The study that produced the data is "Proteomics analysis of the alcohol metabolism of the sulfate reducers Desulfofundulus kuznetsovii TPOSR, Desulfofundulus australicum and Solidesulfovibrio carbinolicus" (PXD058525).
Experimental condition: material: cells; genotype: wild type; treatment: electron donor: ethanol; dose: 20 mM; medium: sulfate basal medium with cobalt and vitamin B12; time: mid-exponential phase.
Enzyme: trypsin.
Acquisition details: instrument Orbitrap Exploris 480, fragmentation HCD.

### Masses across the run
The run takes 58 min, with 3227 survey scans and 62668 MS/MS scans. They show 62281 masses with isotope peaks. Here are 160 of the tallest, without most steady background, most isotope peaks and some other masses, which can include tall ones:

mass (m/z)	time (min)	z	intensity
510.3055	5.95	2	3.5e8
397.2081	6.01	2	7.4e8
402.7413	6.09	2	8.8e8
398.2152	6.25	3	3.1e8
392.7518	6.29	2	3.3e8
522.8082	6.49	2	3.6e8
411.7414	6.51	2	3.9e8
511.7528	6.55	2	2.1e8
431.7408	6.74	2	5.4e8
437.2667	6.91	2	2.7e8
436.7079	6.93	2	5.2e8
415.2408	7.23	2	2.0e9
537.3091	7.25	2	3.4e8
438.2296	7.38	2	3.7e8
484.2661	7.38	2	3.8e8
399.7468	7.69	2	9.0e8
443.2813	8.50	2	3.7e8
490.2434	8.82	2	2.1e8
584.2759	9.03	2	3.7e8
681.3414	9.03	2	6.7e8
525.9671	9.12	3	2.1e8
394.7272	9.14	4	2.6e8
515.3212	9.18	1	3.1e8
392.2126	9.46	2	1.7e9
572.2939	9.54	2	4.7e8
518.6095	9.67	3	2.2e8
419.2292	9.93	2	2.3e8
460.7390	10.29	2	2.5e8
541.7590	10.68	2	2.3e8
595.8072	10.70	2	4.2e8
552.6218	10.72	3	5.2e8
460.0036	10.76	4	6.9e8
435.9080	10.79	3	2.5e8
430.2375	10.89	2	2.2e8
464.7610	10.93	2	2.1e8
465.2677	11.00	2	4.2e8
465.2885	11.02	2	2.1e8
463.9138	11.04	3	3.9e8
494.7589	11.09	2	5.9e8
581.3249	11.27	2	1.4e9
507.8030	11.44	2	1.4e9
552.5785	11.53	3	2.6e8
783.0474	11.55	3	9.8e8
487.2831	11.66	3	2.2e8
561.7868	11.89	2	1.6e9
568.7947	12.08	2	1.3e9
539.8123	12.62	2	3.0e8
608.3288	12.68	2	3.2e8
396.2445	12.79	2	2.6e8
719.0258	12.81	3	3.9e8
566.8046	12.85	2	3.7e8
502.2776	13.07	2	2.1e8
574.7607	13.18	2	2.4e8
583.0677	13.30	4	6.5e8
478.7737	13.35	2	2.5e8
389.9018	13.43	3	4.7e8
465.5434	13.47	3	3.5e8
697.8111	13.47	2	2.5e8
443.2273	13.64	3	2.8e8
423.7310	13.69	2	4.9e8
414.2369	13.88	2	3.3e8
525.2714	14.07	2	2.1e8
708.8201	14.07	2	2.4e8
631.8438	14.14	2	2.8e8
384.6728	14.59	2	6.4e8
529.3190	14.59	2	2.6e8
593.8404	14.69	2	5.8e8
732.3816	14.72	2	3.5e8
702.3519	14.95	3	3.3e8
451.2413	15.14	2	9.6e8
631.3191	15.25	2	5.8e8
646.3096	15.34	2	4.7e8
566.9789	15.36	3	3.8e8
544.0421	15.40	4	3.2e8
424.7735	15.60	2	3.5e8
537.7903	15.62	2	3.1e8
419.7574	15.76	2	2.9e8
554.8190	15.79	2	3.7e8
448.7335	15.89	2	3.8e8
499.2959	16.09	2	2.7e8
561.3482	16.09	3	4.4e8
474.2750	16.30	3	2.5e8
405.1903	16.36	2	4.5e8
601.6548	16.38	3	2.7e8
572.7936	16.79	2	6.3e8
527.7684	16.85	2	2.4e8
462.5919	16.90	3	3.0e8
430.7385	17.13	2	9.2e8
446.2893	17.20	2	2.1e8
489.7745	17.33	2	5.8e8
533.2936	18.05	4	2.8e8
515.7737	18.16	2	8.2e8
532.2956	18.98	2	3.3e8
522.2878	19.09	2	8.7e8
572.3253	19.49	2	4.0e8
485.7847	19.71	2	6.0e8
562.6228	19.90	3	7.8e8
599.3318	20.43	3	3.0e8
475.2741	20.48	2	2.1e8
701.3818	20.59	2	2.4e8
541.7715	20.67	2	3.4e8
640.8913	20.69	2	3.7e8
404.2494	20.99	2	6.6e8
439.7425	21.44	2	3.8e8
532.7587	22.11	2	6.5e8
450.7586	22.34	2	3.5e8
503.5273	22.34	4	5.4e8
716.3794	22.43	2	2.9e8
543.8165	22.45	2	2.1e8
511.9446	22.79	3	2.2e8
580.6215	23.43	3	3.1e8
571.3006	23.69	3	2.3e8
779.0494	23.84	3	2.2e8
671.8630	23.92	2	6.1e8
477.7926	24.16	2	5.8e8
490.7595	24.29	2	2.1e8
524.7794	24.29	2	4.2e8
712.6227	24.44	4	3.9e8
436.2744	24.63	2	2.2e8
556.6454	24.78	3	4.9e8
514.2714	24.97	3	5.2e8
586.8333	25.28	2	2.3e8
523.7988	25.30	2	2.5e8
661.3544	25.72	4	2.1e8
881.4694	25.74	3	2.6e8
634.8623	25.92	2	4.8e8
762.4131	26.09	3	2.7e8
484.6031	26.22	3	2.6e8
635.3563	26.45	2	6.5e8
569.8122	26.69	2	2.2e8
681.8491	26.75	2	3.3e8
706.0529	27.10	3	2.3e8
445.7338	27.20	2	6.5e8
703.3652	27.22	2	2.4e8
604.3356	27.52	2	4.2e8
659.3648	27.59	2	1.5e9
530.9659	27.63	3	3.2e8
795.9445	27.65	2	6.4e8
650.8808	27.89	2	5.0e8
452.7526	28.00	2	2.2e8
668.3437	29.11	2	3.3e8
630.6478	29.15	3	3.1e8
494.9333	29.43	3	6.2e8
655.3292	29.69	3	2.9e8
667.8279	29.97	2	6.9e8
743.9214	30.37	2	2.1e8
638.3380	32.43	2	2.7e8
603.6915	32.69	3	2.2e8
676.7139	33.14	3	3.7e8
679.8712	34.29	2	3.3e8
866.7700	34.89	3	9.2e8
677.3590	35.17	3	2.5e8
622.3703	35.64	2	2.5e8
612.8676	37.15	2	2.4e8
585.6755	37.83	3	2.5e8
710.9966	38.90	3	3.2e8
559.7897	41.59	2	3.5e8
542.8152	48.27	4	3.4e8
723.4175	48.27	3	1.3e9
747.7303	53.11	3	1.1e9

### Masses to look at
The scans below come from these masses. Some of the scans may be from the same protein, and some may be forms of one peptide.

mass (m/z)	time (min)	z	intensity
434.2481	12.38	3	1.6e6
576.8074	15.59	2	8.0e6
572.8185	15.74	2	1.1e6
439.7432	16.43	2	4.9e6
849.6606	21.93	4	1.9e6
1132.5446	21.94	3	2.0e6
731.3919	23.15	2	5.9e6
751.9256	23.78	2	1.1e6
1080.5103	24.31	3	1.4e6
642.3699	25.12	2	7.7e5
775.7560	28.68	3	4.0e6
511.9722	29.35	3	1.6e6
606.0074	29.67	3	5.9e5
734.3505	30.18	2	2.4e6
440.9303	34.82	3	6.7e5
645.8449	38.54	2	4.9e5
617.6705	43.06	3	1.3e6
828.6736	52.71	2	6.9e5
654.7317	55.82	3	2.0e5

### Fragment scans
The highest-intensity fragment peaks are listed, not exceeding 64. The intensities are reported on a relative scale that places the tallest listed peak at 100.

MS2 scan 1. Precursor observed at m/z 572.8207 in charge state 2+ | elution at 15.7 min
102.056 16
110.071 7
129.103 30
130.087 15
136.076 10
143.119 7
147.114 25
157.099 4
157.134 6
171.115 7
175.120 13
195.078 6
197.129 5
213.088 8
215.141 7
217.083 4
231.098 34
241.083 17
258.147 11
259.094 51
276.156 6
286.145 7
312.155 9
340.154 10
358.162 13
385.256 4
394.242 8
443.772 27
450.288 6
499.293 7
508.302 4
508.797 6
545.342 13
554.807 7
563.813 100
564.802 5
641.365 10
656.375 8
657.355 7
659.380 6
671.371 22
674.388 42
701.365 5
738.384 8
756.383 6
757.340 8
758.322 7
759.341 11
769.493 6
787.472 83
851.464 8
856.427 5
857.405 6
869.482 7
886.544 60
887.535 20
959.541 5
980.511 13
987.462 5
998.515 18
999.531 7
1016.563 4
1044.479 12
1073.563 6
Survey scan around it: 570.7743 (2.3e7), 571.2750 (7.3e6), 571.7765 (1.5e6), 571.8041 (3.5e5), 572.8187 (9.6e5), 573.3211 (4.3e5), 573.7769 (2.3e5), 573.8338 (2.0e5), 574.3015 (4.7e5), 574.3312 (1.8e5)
Identified fragments: 102.056 a1; 129.103 y1-H2O; 130.087 y1-NH3; 147.114 y1; 231.098 a2; 241.083 b2-H2O; 258.147 y2-H2O; 259.094 b2; 276.156 y2; 340.154 b3-H2O; 358.162 b3; 394.242 y6++; 443.772 y7++; 499.293 y8-H2O++; 508.302 y8++; 545.342 y4; 563.813 prec-H2O++; 656.375 y5-H2O; 657.355 y5-NH3; 674.388 y5; 738.384 b6-H2O; 756.383 b6; 787.472 y6; 851.464 b7-H2O; 869.482 b7; 886.544 y7; 980.511 b8-H2O; 998.515 b8
Match: EEVLERIEK (confidence 99%)

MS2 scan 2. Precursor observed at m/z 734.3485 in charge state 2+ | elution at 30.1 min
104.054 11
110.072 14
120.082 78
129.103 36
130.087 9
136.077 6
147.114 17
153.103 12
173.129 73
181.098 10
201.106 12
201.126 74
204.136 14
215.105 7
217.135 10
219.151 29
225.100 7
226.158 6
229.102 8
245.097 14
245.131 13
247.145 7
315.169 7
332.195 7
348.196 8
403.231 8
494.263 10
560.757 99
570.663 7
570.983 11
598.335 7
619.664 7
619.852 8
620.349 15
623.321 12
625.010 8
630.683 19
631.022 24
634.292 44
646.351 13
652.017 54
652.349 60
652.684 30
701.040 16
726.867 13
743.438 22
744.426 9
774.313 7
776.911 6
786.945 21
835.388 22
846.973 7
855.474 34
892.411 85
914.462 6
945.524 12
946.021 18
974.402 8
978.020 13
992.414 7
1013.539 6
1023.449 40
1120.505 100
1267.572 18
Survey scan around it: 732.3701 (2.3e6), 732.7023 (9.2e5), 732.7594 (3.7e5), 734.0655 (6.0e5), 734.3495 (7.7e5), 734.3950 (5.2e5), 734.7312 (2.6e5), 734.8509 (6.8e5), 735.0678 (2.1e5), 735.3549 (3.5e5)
Identified fragments: 104.054 immonium M; 120.082 immonium F; 129.103 y1-H2O; 130.087 y1-NH3; 147.114 y1; 173.129 a2; 201.106 internal-PM-CO; 201.126 b2; 217.135 internal-FP-CO; 219.151 internal-VF-CO; 229.102 internal-PM; 245.131 internal-FP; 247.145 internal-VF; 348.196 b3; 494.263 y4; 560.757 y10++; 634.292 y11++; 835.388 y7; 892.411 y8; 1023.449 y9; 1120.505 y10; 1267.572 y11
Match: TVFPMGPDEFAEK (confidence 99%)

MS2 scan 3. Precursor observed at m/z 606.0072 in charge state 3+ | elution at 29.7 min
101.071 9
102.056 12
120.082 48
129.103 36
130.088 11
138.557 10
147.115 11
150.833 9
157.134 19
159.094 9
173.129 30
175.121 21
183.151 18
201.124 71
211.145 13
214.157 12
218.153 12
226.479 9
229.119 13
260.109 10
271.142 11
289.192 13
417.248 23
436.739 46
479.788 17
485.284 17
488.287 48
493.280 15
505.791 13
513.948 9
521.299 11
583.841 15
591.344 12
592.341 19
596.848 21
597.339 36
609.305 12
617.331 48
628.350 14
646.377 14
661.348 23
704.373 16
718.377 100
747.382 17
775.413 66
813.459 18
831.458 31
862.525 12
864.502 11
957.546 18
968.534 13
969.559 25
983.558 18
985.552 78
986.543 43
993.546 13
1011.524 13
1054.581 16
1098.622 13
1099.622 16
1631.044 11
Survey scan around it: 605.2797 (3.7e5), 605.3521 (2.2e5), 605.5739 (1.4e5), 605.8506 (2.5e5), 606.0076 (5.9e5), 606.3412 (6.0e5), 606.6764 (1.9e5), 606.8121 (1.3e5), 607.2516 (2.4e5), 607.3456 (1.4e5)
Identified fragments: 101.071 a2; 102.056 immonium E; 120.082 immonium F; 129.103 y1-H2O; 130.088 y1-NH3; 147.115 y1; 183.151 internal-PL-CO; 201.124 y2-NH3; 211.145 internal-PL; 218.153 y2; 271.142 internal-AGAA; 289.192 y3; 417.248 y5; 436.739 b8++; 488.287 y6; 493.280 b9++; 521.299 y11++; 591.344 b11-H2O++; 617.331 y7; 628.350 b6-H2O; 646.377 b6; 718.377 y8; 775.413 b7; 813.459 y9-H2O; 831.458 y9; 968.534 b9-NH3; 985.552 b9; 1098.622 b10; 1099.622 b10 M+1
Match: AGFTRLEPLLTEAGAAAK (confidence 99%)

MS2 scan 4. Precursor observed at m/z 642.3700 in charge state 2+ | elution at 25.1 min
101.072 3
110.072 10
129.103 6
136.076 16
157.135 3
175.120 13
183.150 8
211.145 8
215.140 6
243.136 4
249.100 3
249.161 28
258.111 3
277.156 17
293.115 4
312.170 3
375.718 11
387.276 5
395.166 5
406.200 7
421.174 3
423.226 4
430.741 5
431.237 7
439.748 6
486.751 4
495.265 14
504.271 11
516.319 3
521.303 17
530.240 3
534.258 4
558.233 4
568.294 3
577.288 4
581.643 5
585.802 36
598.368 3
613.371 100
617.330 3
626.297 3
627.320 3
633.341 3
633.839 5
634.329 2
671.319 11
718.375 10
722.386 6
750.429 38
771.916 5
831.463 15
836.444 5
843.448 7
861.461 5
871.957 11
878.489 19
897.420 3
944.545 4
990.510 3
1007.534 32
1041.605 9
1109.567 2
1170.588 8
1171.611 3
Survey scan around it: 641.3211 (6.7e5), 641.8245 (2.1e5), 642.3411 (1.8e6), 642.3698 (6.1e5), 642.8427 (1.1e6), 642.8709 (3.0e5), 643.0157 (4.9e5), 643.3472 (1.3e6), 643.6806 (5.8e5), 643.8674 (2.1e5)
Against scan 3, the neutral mass is about 532.27 Da lighter. Recurring here: that scan's y7, y8, y9 and y11++. Moved by the same mass: scan 3's b7 to 243.136 (b2 here).
Identified fragments: 129.103 y1-H2O; 215.140 a2; 243.136 b2; 521.303 y11++; 617.330 y7; 718.375 y8; 831.463 y9; 944.545 y10; 1041.605 y11
Match: LEPLLTEAGAAAK (confidence 90%)

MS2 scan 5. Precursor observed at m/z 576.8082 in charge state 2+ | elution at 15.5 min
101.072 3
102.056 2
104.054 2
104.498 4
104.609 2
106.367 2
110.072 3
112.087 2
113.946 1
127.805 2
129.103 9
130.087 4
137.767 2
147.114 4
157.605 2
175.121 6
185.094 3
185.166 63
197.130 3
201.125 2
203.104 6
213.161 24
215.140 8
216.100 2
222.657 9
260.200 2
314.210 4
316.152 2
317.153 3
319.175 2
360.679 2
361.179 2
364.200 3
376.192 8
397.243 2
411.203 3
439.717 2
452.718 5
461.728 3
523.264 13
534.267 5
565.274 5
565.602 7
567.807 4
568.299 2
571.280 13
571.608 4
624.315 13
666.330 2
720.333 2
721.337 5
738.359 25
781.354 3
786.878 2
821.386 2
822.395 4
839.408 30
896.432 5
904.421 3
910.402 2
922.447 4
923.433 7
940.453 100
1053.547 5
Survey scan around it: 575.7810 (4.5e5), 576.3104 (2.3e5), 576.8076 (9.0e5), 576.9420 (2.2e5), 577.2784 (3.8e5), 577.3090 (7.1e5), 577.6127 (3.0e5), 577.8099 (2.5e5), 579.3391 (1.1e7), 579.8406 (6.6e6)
Identified fragments: 112.087 immonium R-NH3; 175.121 y1; 185.094 internal-TT-H2O; 185.166 a2; 197.130 internal-IT-H2O; 203.104 internal-TT; 213.161 b2; 215.140 internal-IT; 216.100 internal-TN; 314.210 b3; 319.175 y3; 360.679 y7-H2O++; 397.243 b4-H2O; 411.203 y8-H2O++; 461.728 y9-H2O++; 523.264 y5; 567.807 prec-H2O++; 568.299 prec-NH3++; 624.315 y6; 721.337 y7-NH3; 738.359 y7; 839.408 y8; 922.447 y9-H2O; 923.433 y9-NH3; 940.453 y9; 1053.547 y10
Match: VITTNTFGGSR (confidence 99%)

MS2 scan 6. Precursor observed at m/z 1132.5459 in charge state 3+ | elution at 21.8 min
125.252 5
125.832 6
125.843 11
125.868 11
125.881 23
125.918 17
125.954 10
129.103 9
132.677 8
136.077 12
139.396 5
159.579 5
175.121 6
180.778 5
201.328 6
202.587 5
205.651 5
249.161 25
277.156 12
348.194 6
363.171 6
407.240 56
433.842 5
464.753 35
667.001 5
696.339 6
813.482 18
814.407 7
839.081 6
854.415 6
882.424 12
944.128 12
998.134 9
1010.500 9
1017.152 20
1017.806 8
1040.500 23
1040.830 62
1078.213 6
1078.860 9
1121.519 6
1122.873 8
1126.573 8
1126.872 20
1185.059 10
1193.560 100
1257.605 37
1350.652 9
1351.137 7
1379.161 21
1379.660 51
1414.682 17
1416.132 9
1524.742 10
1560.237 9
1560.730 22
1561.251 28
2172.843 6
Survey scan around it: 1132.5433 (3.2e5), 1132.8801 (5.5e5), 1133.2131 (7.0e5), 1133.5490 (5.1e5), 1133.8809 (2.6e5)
Identified fragments: 136.077 immonium Y; 175.121 y1; 249.161 a2; 277.156 b2; 348.194 b3; 363.171 internal-AGYA; 407.240 y7++; 464.753 y8++; 696.339 b7; 813.482 y7; 814.407 y17++; 882.424 b8; 1010.500 b9; 1040.500 y34+++; 1040.830 y34+++ M+1; 1126.872 prec-NH3+++; 1185.059 y27-NH3++; 1193.560 y27++; 1257.605 y28++; 1350.652 y29++; 1379.161 y30++; 1379.660 y30++ M+1; 1414.682 y31++; 1524.742 y33++; 1560.237 y34++; 1560.730 y34++ M+1
Match: YIAGYAGWKPSSGGGSGTASGPASGGADDGQSPLRR (confidence 90%)

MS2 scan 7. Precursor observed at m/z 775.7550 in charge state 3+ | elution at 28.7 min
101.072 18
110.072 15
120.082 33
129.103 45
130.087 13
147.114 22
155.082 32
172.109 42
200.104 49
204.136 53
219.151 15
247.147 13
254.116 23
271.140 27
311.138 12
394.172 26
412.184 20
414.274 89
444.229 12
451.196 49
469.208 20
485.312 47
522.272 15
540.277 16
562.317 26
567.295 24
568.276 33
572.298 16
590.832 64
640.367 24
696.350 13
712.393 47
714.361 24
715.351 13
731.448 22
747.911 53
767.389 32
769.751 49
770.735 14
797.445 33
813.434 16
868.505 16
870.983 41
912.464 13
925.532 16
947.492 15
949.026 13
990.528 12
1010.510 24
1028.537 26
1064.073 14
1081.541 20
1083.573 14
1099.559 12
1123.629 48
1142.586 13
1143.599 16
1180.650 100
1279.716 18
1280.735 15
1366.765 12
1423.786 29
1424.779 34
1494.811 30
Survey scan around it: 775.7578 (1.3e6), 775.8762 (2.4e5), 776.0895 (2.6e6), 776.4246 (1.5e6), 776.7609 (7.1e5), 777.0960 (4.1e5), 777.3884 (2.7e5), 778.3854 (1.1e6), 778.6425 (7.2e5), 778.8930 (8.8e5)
Identified fragments: 101.072 a1; 110.072 immonium H; 120.082 immonium F; 129.103 y1-H2O; 130.087 y1-NH3; 147.114 y1; 155.082 internal-GP; 172.109 a2; 200.104 b2; 204.136 y2; 219.151 internal-VF-CO; 247.147 internal-VF; 254.116 b3-NH3; 271.140 b3; 311.138 b4-NH3; 412.184 b5-NH3; 414.274 y4; 469.208 b6-NH3; 485.312 y5; 562.317 y11++; 567.295 b7-H2O; 568.276 b7-NH3; 590.832 y12++; 640.367 y13++; 712.393 y15++; 714.361 b8-H2O; 715.351 b8-NH3; 731.448 y7; 747.911 y16++; 769.751 prec-H2O+++; 797.445 y17++; 813.434 b9-H2O; 868.505 y8; 870.983 y18++; 912.464 b20-NH3++; 925.532 y9; 947.492 b21-H2O++; 949.026 y20++; 1123.629 y11; 1180.650 y12; 1279.716 y13; 1366.765 y14; 1423.786 y15; 1424.779 y15 M+1; 1494.811 y16
Match: QAAGTGVFVAGSVGPTGHFVAPLGK (confidence 99%)

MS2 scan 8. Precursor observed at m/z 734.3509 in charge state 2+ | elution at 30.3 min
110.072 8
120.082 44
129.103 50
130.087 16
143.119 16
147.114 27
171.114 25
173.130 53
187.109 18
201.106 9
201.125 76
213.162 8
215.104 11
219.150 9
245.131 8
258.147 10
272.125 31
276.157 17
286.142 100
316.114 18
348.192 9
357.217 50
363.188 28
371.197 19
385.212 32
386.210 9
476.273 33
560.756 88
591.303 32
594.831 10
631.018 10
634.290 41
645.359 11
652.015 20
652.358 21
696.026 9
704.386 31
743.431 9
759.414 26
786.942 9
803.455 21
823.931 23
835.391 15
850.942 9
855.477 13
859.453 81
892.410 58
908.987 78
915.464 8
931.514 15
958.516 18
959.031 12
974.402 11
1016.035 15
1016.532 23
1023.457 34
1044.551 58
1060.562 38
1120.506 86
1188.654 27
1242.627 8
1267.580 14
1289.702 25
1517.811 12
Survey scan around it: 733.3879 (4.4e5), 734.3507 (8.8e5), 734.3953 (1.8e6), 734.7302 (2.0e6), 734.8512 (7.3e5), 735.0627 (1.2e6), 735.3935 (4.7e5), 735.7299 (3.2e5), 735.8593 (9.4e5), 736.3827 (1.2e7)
The same precursor as scan 2 and at about the same time. Shared peaks include that scan's y1, y7, y8, y9, y10, y10++, y11 and y11++.
Identified fragments: 120.082 immonium F; 129.103 y1-H2O; 130.087 y1-NH3; 147.114 y1; 173.130 a2; 201.125 b2; 258.147 y2-H2O; 276.157 y2; 348.192 b3; 560.756 y10++; 634.290 y11++; 835.391 y7; 892.410 y8; 1023.457 y9; 1120.506 y10; 1267.580 y11
Match: TVFPMGPDEFAEK (confidence 99%)
Likely co-fragmented peptide: IGDVVAEDLTKEQVIDLSEK (3+, m/z 734.40): 171.114 b2; 286.142 b3; 363.188 y3; 385.212 b4; 476.273 y4; 591.303 y5; 704.386 y6; 803.455 y7; 931.514 y8; 1060.562 y9; 1188.654 y10; 1289.702 y11; 1517.811 y13

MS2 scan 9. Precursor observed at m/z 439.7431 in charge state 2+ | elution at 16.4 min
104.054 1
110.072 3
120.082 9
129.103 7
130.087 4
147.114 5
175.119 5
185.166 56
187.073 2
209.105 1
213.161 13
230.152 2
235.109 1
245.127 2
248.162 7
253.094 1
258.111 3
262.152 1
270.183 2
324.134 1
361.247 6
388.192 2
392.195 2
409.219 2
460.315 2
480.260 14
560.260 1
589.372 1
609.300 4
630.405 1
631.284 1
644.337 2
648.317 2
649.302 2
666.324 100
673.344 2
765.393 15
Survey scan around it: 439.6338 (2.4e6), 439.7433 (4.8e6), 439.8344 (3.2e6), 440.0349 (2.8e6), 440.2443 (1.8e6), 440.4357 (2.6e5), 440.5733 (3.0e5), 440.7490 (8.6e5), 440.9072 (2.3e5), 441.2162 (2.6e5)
Identified fragments: 120.082 immonium F; 175.119 y1; 185.166 a2; 187.073 internal-GE; 213.161 b2; 235.109 internal-FS; 245.127 y2-NH3; 258.111 internal-GEA; 262.152 y2; 270.183 b3; 392.195 y3-NH3; 409.219 y3; 480.260 y4; 609.300 y5; 648.317 y6-H2O; 649.302 y6-NH3; 666.324 y6; 765.393 y7
Match: LVGEAFSR (confidence 99%)

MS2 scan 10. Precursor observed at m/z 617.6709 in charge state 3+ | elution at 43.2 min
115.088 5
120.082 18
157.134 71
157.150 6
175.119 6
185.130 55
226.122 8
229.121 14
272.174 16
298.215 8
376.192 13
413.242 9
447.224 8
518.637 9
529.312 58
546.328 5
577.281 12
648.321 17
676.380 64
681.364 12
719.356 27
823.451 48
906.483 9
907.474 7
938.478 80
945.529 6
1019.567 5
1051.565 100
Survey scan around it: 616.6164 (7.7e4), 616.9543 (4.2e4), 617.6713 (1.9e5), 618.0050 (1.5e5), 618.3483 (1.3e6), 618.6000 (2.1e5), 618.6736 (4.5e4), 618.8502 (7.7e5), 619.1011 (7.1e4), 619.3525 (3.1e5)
Identified fragments: 120.082 immonium F; 175.119 y1; 577.281 y5; 648.321 y6; 681.364 b5; 719.356 y7; 906.483 b7; 945.529 y9; 1019.567 b8
Match: KEFYLPQLLAAAEAMR (confidence 90%)
Likely co-fragmented peptide: AILDFFGSLPR (2+, m/z 618.35): 185.130 b2; 272.174 y2; 298.215 b3; 413.242 b4; 529.312 y5; 676.380 y6; 823.451 y7; 938.478 y8; 1051.565 y9

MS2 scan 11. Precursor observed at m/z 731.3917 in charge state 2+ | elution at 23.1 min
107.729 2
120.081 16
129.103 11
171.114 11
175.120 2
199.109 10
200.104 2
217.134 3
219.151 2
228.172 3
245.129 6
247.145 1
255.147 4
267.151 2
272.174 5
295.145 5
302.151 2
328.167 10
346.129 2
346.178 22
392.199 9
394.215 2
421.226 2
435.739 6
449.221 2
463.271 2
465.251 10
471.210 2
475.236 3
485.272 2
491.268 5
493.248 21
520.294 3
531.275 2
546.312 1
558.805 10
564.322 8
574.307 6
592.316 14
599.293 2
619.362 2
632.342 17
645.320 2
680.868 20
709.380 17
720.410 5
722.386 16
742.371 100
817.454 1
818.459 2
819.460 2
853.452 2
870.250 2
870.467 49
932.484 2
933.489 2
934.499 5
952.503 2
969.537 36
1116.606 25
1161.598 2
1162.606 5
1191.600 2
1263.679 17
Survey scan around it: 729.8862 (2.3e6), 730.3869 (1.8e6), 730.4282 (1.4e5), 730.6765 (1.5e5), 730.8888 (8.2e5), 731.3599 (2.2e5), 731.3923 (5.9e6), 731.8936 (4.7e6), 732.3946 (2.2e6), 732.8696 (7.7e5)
Identified fragments: 120.081 immonium F; 171.114 a2; 175.120 y1; 199.109 b2; 217.134 internal-PF-CO; 219.151 internal-FV-CO; 228.172 internal-VK; 245.129 internal-PF; 247.145 internal-FV; 255.147 y2-NH3; 267.151 internal-FF-CO; 272.174 y2; 295.145 internal-FF; 328.167 b3-H2O; 346.178 b3; 392.199 internal-PFF; 394.215 internal-FFV; 435.739 y8++; 465.251 a4; 475.236 b4-H2O; 485.272 y9++; 491.268 internal-PFFV; 493.248 b4; 531.275 y5; 558.805 y10++; 564.322 a5; 574.307 b5-H2O; 592.316 b5; 619.362 internal-PFFVK; 632.342 y11++; 645.320 y6; 680.868 y12++; 720.410 b6; 722.386 prec-H2O++; 742.371 y7; 870.467 y8; 952.503 y9-NH3; 969.537 y9; 1116.606 y10; 1263.679 y11
Match: TPFFVKPNAGMPR (confidence 99%)

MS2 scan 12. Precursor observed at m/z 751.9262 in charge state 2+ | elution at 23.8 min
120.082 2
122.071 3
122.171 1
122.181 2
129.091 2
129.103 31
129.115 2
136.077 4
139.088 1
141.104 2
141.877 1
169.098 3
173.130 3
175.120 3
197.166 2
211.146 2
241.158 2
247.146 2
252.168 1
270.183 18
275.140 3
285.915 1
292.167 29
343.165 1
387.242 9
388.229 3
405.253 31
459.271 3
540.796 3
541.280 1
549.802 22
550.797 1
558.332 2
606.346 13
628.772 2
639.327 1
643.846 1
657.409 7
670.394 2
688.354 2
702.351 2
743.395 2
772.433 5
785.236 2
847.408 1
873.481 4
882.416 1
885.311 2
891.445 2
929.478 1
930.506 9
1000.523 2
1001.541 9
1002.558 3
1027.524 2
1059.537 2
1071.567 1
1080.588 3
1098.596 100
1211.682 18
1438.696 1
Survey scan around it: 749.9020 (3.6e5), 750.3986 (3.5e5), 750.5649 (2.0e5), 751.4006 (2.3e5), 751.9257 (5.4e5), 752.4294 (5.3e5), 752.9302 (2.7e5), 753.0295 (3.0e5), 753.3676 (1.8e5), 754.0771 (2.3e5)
Identified fragments: 129.115 immonium R; 136.077 immonium Y; 141.104 internal-PA-CO; 169.098 internal-PA; 175.120 y1; 211.146 internal-LP; 270.183 internal-VGL; 275.140 b2-NH3; 292.167 b2; 387.242 b3-H2O; 388.229 b3-NH3; 405.253 b3; 459.271 y4; 540.796 y11-H2O++; 549.802 y11++; 558.332 y5; 606.346 y12++; 657.409 y6; 670.394 y13++; 772.433 y7; 873.481 y8; 930.506 y9; 1001.541 y10; 1080.588 y11-H2O; 1098.596 y11; 1211.682 y12
Match: YKLPAGTDVVGLNR (confidence 99%)

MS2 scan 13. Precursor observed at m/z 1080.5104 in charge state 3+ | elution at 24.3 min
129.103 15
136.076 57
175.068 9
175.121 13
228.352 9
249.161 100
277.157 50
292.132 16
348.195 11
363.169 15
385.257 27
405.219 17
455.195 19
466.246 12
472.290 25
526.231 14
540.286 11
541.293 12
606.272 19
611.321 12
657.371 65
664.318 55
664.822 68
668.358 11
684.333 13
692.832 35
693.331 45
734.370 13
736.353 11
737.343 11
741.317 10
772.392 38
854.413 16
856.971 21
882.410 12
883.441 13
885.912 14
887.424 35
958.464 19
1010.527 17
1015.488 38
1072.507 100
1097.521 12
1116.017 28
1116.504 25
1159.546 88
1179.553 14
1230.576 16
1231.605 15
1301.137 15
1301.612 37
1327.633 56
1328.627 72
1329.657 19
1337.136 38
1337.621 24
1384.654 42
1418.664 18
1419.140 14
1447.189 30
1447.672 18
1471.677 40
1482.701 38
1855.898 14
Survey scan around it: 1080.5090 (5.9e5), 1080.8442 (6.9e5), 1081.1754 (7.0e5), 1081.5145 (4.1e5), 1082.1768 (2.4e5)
Against scan 6, this peptide measures about 156.11 Da lighter. Shared peaks include scan 6's b2, b3, b8 and y1. Shifted by that mass, divided by the ion's charge: scan 6's y7 to 657.371 (y6 here), y17++ to 736.353 (y16++ here), y28++ to 1179.553 (y27++ here).
Identified fragments: 136.076 immonium Y; 175.121 y1; 249.161 a2; 277.157 b2; 292.132 internal-AGY; 348.195 b3; 363.169 internal-AGYA; 385.257 y3; 405.219 b4; 472.290 y4; 657.371 y6; 664.318 y14++; 664.822 y14++ M+1; 692.832 y15++; 693.331 y15++ M+1; 736.353 y16++; 772.392 y7; 882.410 b8; 885.912 y20-NH3++; 887.424 y8; 958.464 y9; 1010.527 b9; 1015.488 y10; 1072.507 y11; 1159.546 y12; 1179.553 y27++; 1230.576 y13; 1327.633 y14; 1328.627 y14 M+1; 1384.654 y15; 1419.140 b32-H2O++; 1471.677 y16; 1855.898 b20
Match: YIAGYAGWKPSSGGGSGTASGPASGGADDGQSPLR (confidence 99%)

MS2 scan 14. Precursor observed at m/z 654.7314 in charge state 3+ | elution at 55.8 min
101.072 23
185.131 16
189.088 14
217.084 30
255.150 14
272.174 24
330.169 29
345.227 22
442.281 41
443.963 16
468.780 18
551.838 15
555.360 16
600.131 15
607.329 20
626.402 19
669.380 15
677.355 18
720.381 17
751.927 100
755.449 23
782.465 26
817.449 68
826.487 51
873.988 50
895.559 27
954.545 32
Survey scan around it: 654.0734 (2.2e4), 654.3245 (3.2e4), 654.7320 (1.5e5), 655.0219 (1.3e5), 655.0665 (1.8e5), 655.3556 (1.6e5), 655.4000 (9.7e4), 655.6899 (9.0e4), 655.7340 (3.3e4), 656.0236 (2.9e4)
Identified fragments: 101.072 immonium Q; 185.131 b2; 255.150 y2-NH3; 272.174 y2; 442.281 y4; 555.360 y5; 626.402 y6; 669.380 b6; 755.449 y7; 782.465 b7; 826.487 y8; 895.559 b8; 954.545 y9
Match: LAIIEELLIQAEALGIPR (confidence 99%)

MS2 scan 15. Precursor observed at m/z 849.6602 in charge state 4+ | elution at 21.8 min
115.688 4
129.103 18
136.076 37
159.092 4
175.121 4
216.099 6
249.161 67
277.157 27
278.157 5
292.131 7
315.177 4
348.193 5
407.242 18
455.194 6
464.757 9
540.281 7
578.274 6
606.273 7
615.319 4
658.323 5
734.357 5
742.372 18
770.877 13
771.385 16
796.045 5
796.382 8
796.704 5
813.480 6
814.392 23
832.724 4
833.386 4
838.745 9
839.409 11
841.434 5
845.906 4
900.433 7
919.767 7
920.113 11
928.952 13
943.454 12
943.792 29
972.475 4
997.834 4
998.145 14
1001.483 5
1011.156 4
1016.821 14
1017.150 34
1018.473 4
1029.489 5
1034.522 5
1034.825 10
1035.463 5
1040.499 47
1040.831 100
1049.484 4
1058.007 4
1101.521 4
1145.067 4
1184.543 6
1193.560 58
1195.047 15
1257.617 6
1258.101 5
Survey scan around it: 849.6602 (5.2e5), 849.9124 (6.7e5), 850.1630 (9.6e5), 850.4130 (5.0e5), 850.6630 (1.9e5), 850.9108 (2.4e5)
Same neutral mass as scan 6, in a different charge state and at about the same time. Recurring here: that scan's y1, y7, y7++, y8++, y17++, y27++, y28++ and y34+++.
Identified fragments: 136.076 immonium Y; 159.092 immonium W; 175.121 y1; 216.099 internal-QS; 249.161 a2; 277.157 b2; 292.131 internal-AGY; 348.193 b3; 407.242 y7++; 464.757 y8++; 658.323 y13++; 742.372 y15++; 770.877 y16++; 771.385 y16++ M+1; 796.045 y27+++; 796.382 y27+++ M+1; 813.480 y7; 814.392 y17++; 838.745 y28+++; 900.433 y19++; 919.767 y30+++; 928.952 y20++; 943.454 y31+++; 943.792 y31+++ M+1; 972.475 y21++; 1016.821 y33+++; 1017.150 y33+++ M+1; 1029.489 y23++; 1040.499 y34+++; 1040.831 y34+++ M+1; 1049.484 y24-NH3++; 1058.007 y24++; 1101.521 y25++; 1184.543 y27-H2O++; 1193.560 y27++; 1257.617 y28++
Match: YIAGYAGWKPSSGGGSGTASGPASGGADDGQSPLRR (confidence 99%)

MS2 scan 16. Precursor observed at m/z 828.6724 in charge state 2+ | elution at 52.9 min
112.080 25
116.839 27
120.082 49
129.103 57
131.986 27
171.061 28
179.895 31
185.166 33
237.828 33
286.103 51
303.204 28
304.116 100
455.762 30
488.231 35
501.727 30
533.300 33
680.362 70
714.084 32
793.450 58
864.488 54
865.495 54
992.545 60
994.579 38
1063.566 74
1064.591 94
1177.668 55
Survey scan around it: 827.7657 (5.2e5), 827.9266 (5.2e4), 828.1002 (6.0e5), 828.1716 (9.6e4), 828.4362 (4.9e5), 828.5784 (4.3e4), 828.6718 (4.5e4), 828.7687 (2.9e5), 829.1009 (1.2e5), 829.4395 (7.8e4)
Identified fragments: no assignments
Match: no reliable match
A peptide near this m/z would explain some peaks: TSDIAGDGTTTATILAQAIFTEGVK (3+, m/z 827.77): 303.204 y3; 304.116 b3; 488.231 b5; 680.362 y6; 793.450 y7; 864.488 y8; 992.545 y9

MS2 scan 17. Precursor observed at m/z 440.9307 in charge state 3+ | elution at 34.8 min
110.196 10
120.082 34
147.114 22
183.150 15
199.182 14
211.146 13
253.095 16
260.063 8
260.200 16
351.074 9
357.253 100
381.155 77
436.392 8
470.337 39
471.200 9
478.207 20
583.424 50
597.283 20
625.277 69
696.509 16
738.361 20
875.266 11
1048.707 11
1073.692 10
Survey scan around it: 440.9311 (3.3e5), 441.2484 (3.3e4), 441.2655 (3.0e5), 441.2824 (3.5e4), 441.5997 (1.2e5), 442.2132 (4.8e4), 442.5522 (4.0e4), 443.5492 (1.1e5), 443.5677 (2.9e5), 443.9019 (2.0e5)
Identified fragments: 120.082 immonium F; 147.114 y1; 183.150 internal-LP-CO; 211.146 internal-LP; 253.095 b2; 260.200 y2; 357.253 y3; 381.155 b4; 470.337 y4; 478.207 b5; 583.424 y5; 597.283 a6; 625.277 b6; 696.509 y6; 738.361 b7
Match: DHGAPFILLPLK (confidence 99%)

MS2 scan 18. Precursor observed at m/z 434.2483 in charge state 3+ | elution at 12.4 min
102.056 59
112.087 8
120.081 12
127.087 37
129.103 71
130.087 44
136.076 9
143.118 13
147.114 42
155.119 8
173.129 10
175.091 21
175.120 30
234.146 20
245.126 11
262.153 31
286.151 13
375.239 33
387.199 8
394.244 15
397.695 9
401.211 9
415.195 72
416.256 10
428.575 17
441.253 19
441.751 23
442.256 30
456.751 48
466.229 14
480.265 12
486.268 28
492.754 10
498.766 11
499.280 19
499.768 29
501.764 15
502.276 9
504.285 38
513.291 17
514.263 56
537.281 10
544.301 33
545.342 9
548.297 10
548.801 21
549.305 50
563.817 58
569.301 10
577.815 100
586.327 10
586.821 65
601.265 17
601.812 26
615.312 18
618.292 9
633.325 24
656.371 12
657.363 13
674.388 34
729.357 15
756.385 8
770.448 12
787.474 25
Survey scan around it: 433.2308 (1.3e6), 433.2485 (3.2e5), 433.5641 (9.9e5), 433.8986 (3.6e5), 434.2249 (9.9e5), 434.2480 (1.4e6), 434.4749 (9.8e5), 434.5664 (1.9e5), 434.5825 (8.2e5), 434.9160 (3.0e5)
Compared with scan 1, the neutral mass is about 156.10 Da heavier. The peaks in common include that scan's y1, y4, y5, y6 and y6++. Shifted by that mass: scan 1's b2 to 415.195 (b3 here), b3 to 514.263 (b4 here).
Identified fragments: 102.056 immonium E; 112.087 immonium R-NH3; 129.103 y1-H2O; 130.087 y1-NH3; 147.114 y1; 286.151 b2; 387.199 a3; 394.244 y6++; 415.195 b3; 428.575 prec-NH3+++; 456.751 b7++; 486.268 a4; 504.285 b8-H2O++; 513.291 b8++; 514.263 b4; 545.342 y4; 563.817 y9-H2O++; 569.301 b9-NH3++; 577.815 b9++; 656.371 y5-H2O; 657.363 y5-NH3; 674.388 y5; 756.385 b6; 770.448 y6-NH3; 787.474 y6
Match: REEVLERIEK (confidence 99%)

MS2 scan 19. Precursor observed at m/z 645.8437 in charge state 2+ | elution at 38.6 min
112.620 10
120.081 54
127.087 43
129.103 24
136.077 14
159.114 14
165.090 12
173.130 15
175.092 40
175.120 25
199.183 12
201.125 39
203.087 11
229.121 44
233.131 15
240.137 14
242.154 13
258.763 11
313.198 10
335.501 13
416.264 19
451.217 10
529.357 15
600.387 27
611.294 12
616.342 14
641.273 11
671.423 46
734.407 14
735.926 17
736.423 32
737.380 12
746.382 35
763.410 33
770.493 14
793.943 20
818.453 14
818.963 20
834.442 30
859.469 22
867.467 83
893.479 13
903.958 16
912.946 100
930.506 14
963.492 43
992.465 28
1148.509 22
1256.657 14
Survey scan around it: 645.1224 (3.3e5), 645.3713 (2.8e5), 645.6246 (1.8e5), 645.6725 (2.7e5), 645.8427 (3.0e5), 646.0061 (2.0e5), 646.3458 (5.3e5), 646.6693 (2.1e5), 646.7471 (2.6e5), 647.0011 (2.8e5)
Identified fragments: 120.081 immonium F; 175.120 y1; 201.125 a2; 229.121 b2; 416.264 y3; 616.342 y5; 746.382 b7; 763.410 y6; 834.442 y7; 963.492 y8
Match: DLVEAFAEQIR (confidence 99%)

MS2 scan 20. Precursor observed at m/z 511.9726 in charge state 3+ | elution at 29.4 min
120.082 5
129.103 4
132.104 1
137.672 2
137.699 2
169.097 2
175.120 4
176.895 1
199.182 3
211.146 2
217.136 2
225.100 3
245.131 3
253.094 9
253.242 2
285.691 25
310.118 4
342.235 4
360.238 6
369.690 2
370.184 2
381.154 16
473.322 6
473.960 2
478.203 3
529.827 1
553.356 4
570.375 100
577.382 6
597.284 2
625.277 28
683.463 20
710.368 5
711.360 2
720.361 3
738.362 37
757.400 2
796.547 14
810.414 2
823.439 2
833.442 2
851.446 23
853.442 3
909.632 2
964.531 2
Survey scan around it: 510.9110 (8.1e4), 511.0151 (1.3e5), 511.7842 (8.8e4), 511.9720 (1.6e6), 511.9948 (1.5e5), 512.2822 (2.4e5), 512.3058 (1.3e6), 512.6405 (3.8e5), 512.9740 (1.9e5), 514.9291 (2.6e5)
Against scan 17, the neutral mass is about 213.13 Da heavier. Recurring here: scan 17's b2, b4, b5, b6 and b7. Moved by the same mass: scan 17's y1 to 360.238 (y3 here), y2 to 473.322 (y4 here), y3 to 570.375 (y5 here), y4 to 683.463 (y6 here), y5 to 796.547 (y7 here).
Identified fragments: 120.082 immonium F; 169.097 internal-AP; 175.120 y1; 211.146 internal-LP; 217.136 internal-PF-CO; 225.100 a2; 245.131 internal-PF; 253.094 b2; 285.691 y5++; 310.118 b3; 342.235 y6++; 360.238 y3; 381.154 b4; 473.322 y4; 478.203 b5; 570.375 y5; 577.382 y10++; 597.284 a6; 625.277 b6; 683.463 y6; 710.368 a7; 738.362 b7; 796.547 y7; 833.442 b8-H2O; 851.446 b8; 909.632 y8; 964.531 b9
Match: DHGAPFILLPLKGR (confidence 99%)

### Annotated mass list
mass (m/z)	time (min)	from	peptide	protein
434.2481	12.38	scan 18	REEVLERIEK	Methionine synthase (A0A4V0YQU9)
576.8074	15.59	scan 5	VITTNTFGGSR	Methionine synthase (A0A4V0YQU9)
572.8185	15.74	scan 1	EEVLERIEK	Methionine synthase (A0A4V0YQU9)
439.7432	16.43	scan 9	LVGEAFSR	Methionine synthase (A0A4V0YQU9)
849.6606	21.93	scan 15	YIAGYAGWKPSSGGGSGTASGPASGGADDGQSPLRR	Methionine synthase (A0A4V0YQU9)
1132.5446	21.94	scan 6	YIAGYAGWKPSSGGGSGTASGPASGGADDGQSPLRR	Methionine synthase (A0A4V0YQU9)
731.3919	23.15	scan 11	TPFFVKPNAGMPR	Methionine synthase (A0A4V0YQU9)
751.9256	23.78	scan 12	YKLPAGTDVVGLNR	Methionine synthase (A0A4V0YQU9)
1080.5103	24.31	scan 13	YIAGYAGWKPSSGGGSGTASGPASGGADDGQSPLR	Methionine synthase (A0A4V0YQU9)
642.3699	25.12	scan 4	LEPLLTEAGAAAK	Methionine synthase (A0A4V0YQU9)
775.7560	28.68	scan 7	QAAGTGVFVAGSVGPTGHFVAPLGK	Methionine synthase (A0A4V0YQU9)
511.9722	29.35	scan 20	DHGAPFILLPLKGR	Methionine synthase (A0A4V0YQU9)
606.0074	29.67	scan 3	AGFTRLEPLLTEAGAAAK	Methionine synthase (A0A4V0YQU9)
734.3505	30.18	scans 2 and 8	TVFPMGPDEFAEK	Methionine synthase (A0A4V0YQU9)
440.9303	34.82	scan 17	DHGAPFILLPLK	Methionine synthase (A0A4V0YQU9)
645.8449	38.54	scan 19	DLVEAFAEQIR	Methionine synthase (A0A4V0YQU9)
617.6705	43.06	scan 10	KEFYLPQLLAAAEAMR	Methionine synthase (A0A4V0YQU9)
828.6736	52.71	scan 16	no label	-
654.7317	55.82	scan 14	LAIIEELLIQAEALGIPR	Methionine synthase (A0A4V0YQU9)

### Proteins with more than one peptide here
- Scans 1, 2, 3, 4, 5, 6, 7, 8, 9, 10, 11, 12, 13, 14, 15, 17, 18, 19 and 20: 17 peptides of Methionine synthase (C3Y92_10120, A0A4V0YQU9, Solidesulfovibrio carbinolicus). These scans cover residues 60-84, 92-116, 121-131, 212-219, 223-235, 241-253, 430-443, 453-470, 569-604, 611-620 and 650-683 of its 805 residues.